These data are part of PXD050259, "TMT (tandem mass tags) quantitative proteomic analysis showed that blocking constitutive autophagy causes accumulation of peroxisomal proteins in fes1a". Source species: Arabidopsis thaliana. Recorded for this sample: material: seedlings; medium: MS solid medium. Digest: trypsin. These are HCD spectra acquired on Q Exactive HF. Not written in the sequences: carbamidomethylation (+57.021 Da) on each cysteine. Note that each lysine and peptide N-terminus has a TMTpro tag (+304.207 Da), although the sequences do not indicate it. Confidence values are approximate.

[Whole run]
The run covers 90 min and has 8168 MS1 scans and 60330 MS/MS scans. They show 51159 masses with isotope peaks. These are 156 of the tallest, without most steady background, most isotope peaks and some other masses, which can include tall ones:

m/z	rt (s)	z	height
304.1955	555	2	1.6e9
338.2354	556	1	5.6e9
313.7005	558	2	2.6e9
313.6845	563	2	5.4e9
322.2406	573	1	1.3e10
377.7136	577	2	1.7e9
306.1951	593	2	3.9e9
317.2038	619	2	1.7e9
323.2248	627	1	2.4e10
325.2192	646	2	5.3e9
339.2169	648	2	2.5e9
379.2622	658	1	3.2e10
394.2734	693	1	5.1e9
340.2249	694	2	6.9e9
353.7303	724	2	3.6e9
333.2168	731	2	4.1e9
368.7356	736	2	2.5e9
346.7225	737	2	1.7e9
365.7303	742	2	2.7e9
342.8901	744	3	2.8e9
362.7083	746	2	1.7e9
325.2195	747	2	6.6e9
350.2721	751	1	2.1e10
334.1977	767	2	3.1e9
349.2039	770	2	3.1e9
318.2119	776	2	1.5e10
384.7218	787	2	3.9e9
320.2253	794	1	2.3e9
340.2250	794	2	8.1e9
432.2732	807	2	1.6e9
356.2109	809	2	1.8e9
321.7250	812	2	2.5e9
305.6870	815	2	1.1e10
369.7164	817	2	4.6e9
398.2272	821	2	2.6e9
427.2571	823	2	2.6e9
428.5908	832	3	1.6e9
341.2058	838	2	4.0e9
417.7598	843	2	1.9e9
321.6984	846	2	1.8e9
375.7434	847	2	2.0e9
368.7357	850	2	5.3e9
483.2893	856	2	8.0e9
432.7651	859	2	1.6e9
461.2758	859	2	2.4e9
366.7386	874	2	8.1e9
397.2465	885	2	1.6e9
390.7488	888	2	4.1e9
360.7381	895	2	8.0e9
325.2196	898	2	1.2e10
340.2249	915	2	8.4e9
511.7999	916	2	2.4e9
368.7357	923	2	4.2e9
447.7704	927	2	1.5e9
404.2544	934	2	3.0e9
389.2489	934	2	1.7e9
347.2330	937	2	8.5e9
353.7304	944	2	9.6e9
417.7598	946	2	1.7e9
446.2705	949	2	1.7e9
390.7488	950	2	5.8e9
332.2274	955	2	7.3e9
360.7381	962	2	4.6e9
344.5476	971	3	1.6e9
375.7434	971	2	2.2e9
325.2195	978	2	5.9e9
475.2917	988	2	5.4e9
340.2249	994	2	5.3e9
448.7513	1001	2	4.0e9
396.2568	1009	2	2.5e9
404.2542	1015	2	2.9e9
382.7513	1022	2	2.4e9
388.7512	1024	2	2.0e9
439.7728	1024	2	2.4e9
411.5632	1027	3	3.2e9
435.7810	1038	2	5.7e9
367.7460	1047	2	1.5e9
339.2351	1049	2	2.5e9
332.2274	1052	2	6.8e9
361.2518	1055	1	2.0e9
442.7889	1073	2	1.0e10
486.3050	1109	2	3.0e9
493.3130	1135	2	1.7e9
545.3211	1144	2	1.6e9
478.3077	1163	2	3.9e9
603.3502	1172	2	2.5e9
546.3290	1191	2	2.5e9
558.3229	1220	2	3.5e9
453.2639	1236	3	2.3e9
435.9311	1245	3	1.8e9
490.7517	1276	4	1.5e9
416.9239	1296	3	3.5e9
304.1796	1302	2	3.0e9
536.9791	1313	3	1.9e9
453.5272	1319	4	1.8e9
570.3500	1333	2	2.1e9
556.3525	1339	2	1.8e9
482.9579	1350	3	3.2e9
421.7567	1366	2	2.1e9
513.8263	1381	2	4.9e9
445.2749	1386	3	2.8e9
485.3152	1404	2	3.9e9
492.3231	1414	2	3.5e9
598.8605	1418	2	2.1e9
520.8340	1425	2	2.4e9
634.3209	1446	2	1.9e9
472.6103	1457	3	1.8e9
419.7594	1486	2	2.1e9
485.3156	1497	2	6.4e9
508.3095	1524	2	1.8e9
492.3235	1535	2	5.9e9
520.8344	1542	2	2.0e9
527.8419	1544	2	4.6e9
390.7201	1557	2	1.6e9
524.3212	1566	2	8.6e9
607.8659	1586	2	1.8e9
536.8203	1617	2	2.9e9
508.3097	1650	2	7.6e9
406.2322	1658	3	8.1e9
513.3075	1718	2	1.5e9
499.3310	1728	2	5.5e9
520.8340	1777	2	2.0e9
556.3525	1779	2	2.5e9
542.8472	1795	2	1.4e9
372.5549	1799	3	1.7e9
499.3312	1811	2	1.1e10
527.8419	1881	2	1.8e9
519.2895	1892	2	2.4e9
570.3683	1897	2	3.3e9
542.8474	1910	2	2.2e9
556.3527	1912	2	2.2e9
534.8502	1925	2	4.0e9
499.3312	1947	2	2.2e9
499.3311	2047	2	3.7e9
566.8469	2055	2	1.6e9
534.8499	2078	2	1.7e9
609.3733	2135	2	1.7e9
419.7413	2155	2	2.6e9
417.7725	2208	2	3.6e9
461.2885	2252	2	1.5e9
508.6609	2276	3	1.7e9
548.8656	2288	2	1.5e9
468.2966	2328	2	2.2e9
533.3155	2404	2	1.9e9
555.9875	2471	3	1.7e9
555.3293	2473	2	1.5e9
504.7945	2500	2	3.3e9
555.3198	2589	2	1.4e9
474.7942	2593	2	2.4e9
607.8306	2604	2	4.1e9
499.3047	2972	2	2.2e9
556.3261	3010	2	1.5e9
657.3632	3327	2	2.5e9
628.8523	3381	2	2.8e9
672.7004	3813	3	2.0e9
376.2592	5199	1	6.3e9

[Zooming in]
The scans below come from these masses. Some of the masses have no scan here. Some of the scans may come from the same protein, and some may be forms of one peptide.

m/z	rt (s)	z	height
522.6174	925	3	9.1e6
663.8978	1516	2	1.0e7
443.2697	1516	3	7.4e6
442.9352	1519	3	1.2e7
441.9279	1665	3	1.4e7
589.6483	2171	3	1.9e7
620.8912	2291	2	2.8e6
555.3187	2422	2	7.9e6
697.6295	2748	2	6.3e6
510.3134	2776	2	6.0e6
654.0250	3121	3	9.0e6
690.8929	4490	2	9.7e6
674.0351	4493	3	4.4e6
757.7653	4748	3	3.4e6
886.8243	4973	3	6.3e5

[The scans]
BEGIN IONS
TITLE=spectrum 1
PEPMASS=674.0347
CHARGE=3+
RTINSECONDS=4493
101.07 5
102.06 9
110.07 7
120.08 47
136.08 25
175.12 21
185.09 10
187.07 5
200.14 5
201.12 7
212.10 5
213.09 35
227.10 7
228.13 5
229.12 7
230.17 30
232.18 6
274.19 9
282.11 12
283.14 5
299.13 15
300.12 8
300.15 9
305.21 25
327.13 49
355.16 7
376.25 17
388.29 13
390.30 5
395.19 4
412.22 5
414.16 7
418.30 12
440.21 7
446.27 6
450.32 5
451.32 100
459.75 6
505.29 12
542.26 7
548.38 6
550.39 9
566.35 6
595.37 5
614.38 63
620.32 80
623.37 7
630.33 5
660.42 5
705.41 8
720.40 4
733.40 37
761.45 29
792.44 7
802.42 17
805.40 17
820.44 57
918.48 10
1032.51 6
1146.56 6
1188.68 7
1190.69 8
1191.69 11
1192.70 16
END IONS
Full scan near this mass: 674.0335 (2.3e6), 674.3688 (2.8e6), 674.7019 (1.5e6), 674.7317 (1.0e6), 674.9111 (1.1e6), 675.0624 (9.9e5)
Peptide call: AEDISPDNLFYK (0.99)
Source protein: tRNA ligase 1 (RNL, Q0WL81)
Peak annotations: 451.32: y1, 620.32: b3, 614.38: y2, 820.44: b5, 327.13: internal-PDN, 120.08: immonium F, 733.40: b4, 213.09: internal-PD, 761.45: y3, 305.21: tag ion, 136.08: immonium Y, 376.25: b1, 802.42: b5-H2O, 505.29: b2, 282.11: internal-SPD-H2O, 185.09: internal-SP, 102.06: immonium E, 300.12: internal-SPD, 705.41: a4, 201.12: internal-IS, 440.21: internal-PDNL, 414.16: internal-SPDN, 229.12: internal-DI, 792.44: a5, 1032.51: b7, 1146.56: b8, 200.14: internal-NL-CO, 228.13: internal-NL

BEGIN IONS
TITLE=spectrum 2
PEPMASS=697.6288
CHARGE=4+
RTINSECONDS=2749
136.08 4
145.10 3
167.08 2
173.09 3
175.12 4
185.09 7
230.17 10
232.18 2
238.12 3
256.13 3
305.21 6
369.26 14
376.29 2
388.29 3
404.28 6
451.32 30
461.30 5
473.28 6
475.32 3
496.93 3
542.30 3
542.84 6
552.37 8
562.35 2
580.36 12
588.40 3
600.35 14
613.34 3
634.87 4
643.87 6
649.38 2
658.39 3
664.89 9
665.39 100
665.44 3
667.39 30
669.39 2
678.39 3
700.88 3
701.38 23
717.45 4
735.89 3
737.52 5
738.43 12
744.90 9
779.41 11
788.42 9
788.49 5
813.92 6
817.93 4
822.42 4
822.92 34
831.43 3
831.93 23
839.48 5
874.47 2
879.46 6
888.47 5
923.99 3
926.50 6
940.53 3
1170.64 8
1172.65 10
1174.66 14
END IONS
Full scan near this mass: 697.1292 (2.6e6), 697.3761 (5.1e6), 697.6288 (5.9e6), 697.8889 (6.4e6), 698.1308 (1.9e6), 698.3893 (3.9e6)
Peptide call: unidentified

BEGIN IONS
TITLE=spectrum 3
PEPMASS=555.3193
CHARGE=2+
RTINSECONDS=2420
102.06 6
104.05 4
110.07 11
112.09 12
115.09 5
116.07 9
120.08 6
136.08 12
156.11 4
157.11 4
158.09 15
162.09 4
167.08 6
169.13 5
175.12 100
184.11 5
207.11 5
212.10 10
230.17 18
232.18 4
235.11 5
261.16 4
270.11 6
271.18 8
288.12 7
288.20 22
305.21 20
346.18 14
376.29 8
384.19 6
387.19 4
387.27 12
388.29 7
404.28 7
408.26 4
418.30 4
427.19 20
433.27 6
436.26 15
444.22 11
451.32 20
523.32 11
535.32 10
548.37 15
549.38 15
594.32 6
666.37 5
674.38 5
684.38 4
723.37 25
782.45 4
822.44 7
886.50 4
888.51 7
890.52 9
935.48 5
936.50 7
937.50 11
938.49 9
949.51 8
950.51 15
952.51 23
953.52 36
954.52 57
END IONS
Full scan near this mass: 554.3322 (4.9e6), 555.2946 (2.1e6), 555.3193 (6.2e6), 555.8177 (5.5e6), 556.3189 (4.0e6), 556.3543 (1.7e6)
Peptide call: MSAEVIR (0.98)
Source protein: Uncharacterized protein At5g49945 (At5g49945, Q94CC0)
Peak annotations: 175.12: y1, 723.37: b4, 288.20: y2, 305.21: tag ion, 436.26: b1, 158.09: y1-NH3, 387.27: y3, 112.09: immonium R-NH3, 271.18: y2-NH3, 822.44: b5, 288.12: internal-SAE, 594.32: b3, 102.06: immonium E, 270.11: internal-SAE-H2O, 674.38: y6, 387.19: internal-SAEV, 104.05: immonium M, 408.26: a1, 157.11: y1-H2O

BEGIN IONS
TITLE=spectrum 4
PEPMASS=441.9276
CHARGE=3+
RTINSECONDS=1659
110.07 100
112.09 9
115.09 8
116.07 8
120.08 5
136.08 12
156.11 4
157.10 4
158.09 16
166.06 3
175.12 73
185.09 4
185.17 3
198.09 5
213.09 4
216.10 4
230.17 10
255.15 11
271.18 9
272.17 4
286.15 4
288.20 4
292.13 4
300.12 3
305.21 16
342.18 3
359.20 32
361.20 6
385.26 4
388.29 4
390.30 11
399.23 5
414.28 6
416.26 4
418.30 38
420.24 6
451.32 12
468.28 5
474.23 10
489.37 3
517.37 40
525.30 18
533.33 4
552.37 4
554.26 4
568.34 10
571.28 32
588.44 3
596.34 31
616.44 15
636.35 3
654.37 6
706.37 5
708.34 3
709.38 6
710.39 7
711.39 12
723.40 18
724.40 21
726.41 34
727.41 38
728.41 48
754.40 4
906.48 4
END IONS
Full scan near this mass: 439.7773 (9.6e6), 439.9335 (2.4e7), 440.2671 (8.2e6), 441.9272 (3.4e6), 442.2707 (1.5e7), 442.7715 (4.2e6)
Peptide call: IVVHPDSPR (0.99)
Source protein: ATP-dependent 6-phosphofructokinase 1 (PFK1, Q9M0F9)
Peak annotations: 110.07: immonium H, 175.12: y1, 517.37: b2, 418.30: b1, 571.28: y5, 359.20: y3, 305.21: tag ion, 158.09: y1-NH3, 616.44: b3, 390.30: a1, 255.15: y2-NH3, 474.23: y4, 112.09: immonium R-NH3, 286.15: y5++, 272.17: y2, 213.09: internal-PD, 185.09: internal-SP, 554.26: y5-NH3, 157.10: internal-SP-CO, 906.48: y8, 588.44: a3, 489.37: a2, 342.18: y3-NH3, 708.34: y6, 300.12: internal-PDS

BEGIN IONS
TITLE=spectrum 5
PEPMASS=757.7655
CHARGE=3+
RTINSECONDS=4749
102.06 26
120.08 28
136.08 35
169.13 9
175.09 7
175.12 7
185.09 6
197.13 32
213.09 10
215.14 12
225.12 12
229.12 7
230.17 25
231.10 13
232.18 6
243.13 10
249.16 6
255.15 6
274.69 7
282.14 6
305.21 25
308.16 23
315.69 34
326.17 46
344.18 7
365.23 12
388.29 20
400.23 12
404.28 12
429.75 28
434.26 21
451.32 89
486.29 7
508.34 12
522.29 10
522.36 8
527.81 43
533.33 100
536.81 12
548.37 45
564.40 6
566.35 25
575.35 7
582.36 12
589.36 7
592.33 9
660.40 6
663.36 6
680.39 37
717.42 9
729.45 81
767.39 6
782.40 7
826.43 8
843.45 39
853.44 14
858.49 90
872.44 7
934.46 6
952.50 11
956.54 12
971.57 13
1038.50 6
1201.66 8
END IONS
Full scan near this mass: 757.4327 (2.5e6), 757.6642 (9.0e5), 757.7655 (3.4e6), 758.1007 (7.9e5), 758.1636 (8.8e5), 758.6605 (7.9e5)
Peptide call: EVPVELTELIYNDK as its M+1 isotope (0.99)
Source protein: tRNA ligase 1 (RNL, Q0WL81)
Peak annotations: 533.33: b2, 858.49: b5, 451.32: y1, 729.45: b4, 326.17: internal-PVE, 843.45: y4, 680.39: y3, 136.08: immonium Y, 197.13: internal-VP, 102.06: immonium E, 566.35: y2, 305.21: tag ion, 308.16: internal-PVE-H2O, 434.26: b1, 971.57: b6, 231.10: internal-TE, 225.12: internal-EL-H2O, 956.54: y5, 215.14: internal-LT, 213.09: internal-TE-H2O, 243.13: internal-EL, 169.13: internal-VP-CO, 1201.66: b8, 826.43: y4-NH3, 229.12: internal-VE, 344.18: internal-ELT, 663.36: y3-NH3

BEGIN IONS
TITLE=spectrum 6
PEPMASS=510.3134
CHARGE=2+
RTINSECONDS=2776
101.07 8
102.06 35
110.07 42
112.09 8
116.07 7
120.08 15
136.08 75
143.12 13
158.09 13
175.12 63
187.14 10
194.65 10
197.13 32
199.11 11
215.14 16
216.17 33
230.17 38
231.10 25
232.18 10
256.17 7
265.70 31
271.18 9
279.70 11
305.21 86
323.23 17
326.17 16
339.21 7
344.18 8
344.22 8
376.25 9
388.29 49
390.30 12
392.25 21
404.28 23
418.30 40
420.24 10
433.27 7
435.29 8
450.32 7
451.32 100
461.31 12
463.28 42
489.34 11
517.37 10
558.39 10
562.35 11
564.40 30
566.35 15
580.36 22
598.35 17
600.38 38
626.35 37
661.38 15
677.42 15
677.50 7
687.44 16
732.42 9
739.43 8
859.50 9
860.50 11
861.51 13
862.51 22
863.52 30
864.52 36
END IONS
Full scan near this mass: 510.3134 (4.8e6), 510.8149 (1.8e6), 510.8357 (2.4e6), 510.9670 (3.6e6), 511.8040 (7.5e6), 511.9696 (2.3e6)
Peptide call: DAGIAIR (0.45); or DLAGALR (0.15)
More than one peptide fits the precursor and some of the fragments.
Peak annotations for the first candidate: 305.21: tag ion, 175.12: y1, 463.28: a2, 600.38: y6, 392.25: a1, 661.38: b4, 158.09: y1-NH3, 420.24: b1, 732.42: b5, 271.18: y2-NH3, 112.09: immonium R-NH3

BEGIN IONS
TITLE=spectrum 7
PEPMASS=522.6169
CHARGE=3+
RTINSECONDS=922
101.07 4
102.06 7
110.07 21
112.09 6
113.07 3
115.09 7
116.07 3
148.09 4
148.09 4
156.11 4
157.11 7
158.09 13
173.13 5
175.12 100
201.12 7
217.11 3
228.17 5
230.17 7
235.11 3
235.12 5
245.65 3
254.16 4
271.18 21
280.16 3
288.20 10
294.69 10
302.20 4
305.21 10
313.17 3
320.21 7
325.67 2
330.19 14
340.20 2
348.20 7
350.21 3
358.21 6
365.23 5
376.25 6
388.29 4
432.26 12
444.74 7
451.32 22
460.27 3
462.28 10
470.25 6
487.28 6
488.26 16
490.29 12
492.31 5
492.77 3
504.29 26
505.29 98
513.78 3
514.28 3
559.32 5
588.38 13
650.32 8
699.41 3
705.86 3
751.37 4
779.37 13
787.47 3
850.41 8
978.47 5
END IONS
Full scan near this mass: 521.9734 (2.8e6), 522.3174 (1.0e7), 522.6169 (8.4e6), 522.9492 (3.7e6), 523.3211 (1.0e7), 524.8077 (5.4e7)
Peptide call: ANCEAQHK (0.99)
Source protein: Phytochromobilin:ferredoxin oxidoreductase, chloroplastic (HY2, Q9SR43)
Peak annotations: 451.32: y1, 110.07: immonium H, 588.38: y2, 779.37: b4, 490.29: b2, 294.69: y2++, 305.21: tag ion, 650.32: b3, 850.41: b5, 102.06: immonium E, 376.25: b1, 978.47: b6, 101.07: immonium Q, 751.37: a4, 699.41: y3-NH3, 787.47: y4, 350.21: y3-NH3++

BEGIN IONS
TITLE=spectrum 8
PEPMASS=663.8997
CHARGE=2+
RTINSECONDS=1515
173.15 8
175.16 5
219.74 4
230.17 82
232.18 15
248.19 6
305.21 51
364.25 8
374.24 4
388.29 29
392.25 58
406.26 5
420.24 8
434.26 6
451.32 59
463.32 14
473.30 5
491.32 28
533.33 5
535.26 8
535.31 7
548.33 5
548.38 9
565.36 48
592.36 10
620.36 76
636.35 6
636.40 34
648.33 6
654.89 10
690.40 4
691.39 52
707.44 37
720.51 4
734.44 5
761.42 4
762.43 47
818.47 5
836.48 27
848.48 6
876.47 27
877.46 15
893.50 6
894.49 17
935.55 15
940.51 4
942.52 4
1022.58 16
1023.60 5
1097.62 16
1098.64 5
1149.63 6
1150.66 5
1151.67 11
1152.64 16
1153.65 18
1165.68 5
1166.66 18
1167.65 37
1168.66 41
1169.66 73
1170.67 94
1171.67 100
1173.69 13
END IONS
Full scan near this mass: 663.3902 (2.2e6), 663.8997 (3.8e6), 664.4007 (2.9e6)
Peptide call: SVEAANK (0.99)
Source protein: Transmembrane protein (C24_LOCUS15394, A0A5S9XJV4)
Peak annotations: 620.36: b3, 451.32: y1, 392.25: b1, 691.39: b4, 305.21: tag ion, 565.36: y2, 762.43: b5, 707.44: y4, 636.40: y3, 491.32: b2, 876.47: b6, 836.48: y5, 935.55: y6, 463.32: a2, 654.89: prec-H2O++, 592.36: a3, 364.25: a1, 848.48: a6, 473.30: b2-H2O, 734.44: a5, 818.47: y5-H2O, 548.33: y2-NH3

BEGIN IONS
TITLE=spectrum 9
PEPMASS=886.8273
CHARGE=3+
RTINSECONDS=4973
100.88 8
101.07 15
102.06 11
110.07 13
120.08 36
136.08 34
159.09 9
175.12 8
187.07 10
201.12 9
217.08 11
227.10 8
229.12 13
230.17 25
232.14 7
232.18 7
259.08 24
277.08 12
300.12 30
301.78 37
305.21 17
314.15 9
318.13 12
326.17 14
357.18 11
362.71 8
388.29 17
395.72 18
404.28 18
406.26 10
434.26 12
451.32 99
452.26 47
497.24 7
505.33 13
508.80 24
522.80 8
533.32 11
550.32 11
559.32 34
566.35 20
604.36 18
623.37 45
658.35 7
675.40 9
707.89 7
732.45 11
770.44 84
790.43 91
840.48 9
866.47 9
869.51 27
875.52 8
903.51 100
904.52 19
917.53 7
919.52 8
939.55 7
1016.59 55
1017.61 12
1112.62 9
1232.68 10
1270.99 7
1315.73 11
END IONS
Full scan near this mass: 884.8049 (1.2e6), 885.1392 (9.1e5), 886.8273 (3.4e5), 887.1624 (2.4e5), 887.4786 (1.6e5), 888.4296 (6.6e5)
Peptide call: EVAADLITDTVLDQVFGDK as its M+1 isotope (0.99)
Source protein: Uncharacterized protein At5g49945 (At5g49945, Q94CC0)
Peak annotations: 903.51: b6, 451.32: y1, 790.43: b5, 770.44: y4, 1016.59: b7, 623.37: y3, 120.08: immonium F, 300.12: internal-TDT-H2O, 869.51: y5, 566.35: y2, 604.36: b3, 305.21: tag ion, 101.07: immonium Q, 505.33: a2, 229.12: internal-DL, 434.26: b1, 318.13: internal-TDT, 533.32: b2, 217.08: internal-TD, 102.06: immonium E, 357.18: internal-LDQ, 1232.68: b9, 406.26: a1, 187.07: internal-AD, 201.12: internal-TV, 675.40: b4

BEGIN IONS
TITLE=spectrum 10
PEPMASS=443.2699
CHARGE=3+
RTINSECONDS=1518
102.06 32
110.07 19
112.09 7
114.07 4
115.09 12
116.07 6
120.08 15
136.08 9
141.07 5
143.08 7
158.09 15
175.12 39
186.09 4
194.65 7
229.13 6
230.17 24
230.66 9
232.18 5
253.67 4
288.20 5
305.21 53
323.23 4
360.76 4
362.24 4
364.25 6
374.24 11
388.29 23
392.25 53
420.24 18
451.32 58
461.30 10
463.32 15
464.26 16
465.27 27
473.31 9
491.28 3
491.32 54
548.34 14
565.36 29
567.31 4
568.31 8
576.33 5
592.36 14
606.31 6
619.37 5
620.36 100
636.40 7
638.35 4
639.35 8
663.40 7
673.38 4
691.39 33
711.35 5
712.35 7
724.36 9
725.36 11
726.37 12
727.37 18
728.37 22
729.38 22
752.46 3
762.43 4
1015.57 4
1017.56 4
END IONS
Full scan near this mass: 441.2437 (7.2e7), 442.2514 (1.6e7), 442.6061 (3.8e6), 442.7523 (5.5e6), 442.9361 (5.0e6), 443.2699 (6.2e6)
Peptide call: SVEAANK as its M+1 isotope (0.99)
Source protein: Transmembrane protein (C24_LOCUS15394, A0A5S9XJV4)
Peak annotations: 620.36: b3, 451.32: y1, 491.32: b2, 392.25: b1, 305.21: tag ion, 691.39: b4, 102.06: immonium E, 565.36: y2, 158.09: internal-AN-CO, 463.32: a2, 548.34: y2-NH3, 592.36: a3, 115.09: internal-AA-CO, 473.31: b2-H2O, 143.08: internal-AA, 663.40: a4, 636.40: y3, 364.25: a1, 619.37: y3-NH3, 762.43: b5, 186.09: internal-AN, 673.38: b4-H2O

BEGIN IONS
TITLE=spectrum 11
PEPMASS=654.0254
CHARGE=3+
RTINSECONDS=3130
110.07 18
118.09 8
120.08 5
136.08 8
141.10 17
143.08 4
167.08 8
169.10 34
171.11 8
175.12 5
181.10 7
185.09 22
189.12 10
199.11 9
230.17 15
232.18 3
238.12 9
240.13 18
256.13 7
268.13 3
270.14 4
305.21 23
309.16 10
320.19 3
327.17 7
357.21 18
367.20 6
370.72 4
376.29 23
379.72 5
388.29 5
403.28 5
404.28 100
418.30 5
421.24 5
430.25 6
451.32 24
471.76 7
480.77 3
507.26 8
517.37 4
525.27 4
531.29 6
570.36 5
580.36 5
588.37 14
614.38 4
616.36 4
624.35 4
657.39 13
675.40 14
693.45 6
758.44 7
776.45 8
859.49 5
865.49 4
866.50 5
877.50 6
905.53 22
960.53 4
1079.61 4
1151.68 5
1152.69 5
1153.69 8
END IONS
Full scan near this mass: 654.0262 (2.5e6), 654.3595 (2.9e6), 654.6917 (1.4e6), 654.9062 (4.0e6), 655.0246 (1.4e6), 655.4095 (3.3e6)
Peptide call: VPSSTTTTPASAPTPAAV (0.90)
Source protein: ATP-dependent zinc metalloprotease FTSH 2, chloroplastic (FTSH2, O80860)
Peak annotations: 404.28: b1, 376.29: a1, 305.21: tag ion, 240.13: internal-PAA, 357.21: y4, 588.37: b3, 675.40: b4, 657.39: b4-H2O, 189.12: y2, 238.12: internal-PAS-H2O, 776.45: b5, 118.09: y1, 171.11: y2-H2O, 327.17: internal-PASA, 758.44: b5-H2O, 256.13: internal-PAS, 877.50: b6, 367.20: internal-APTP, 859.49: b6-H2O, 570.36: b3-H2O, 270.14: internal-TPA, 960.53: b7-H2O, 525.27: internal-PASAPT

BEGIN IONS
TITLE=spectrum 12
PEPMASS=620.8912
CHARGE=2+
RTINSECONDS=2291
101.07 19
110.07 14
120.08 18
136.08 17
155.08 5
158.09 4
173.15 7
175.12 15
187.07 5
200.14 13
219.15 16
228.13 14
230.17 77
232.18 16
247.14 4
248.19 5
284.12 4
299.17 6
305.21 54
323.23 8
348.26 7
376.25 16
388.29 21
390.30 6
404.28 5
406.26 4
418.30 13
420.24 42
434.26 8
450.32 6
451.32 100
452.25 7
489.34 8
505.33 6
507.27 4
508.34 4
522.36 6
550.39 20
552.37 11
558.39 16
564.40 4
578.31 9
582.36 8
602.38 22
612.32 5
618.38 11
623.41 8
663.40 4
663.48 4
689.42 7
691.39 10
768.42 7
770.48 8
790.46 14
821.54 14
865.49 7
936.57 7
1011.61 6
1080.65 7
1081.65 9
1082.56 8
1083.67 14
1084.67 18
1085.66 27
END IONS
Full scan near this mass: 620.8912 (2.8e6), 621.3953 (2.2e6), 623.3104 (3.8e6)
Peptide call: no peptide assigned

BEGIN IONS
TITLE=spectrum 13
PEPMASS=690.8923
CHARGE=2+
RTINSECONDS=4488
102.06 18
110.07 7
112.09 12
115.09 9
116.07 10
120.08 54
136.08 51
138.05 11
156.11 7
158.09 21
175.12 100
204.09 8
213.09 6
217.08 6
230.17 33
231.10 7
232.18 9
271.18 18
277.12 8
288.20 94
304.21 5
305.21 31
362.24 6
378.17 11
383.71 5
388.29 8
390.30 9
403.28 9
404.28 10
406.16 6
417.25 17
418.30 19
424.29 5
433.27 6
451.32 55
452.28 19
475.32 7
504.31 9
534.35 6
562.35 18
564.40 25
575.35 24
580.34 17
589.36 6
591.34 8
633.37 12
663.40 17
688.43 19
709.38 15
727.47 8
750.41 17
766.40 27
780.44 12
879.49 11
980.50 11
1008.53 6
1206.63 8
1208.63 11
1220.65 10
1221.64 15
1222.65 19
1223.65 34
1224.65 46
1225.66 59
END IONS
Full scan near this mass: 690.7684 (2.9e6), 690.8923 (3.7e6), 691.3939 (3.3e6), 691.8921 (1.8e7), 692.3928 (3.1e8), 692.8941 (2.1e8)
Peptide call: GAAAIFEEIR (0.99)
Source protein: ATP-dependent 6-phosphofructokinase 1 (PFK1, Q9M0F9)
Peak annotations: 175.12: y1, 288.20: y2, 120.08: immonium F, 305.21: tag ion, 575.35: b4, 158.09: y1-NH3, 688.43: b5, 102.06: immonium E, 271.18: y2-NH3, 417.25: y3, 112.09: immonium R-NH3, 504.31: b3, 433.27: b2, 362.24: b1, 406.16: internal-FEE

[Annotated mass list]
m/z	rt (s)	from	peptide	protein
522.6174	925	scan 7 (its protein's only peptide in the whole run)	ANCEAQHK	HY2 (rests on one peptide)
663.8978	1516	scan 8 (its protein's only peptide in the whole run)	SVEAANK	Transmembrane protein (A0A5S9XJV4) (rests on one peptide)
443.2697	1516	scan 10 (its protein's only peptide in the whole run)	SVEAANK as its M+1 isotope	Transmembrane protein (A0A5S9XJV4) (rests on one peptide)
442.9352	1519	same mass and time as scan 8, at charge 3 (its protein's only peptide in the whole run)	SVEAANK	Transmembrane protein (A0A5S9XJV4) (rests on one peptide)
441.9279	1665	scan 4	IVVHPDSPR	PFK1
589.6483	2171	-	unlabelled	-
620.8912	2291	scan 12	unlabelled	-
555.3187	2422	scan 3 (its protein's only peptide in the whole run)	MSAEVIR	At5g49945 (rests on one peptide)
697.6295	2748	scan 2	unlabelled	-
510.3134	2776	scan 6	DAGIAIR (only a guess)	-
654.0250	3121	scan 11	VPSSTTTTPASAPTPAAV	FTSH2
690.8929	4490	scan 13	GAAAIFEEIR	PFK1
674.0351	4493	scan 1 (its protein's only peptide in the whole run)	AEDISPDNLFYK	RNL (rests on one peptide)
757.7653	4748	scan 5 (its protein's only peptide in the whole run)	EVPVELTELIYNDK as its M+1 isotope	RNL (rests on one peptide)
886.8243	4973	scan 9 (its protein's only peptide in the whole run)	EVAADLITDTVLDQVFGDK as its M+1 isotope	At5g49945 (rests on one peptide)

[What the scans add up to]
- Scans 1 and 5: 2 peptides of tRNA ligase 1 (RNL, Q0WL81). These scans cover residues 453-464 and 1023-1036 of its 1104 residues.
- Scans 3 and 9: 2 peptides of Uncharacterized protein At5g49945 (At5g49945, Q94CC0). These scans cover residues 323-341 and 450-456 of its 480 residues.
- Scans 4 and 13: 2 peptides of ATP-dependent 6-phosphofructokinase 1 (PFK1, Q9M0F9). These scans cover residues 65-73 and 196-205 of its 473 residues.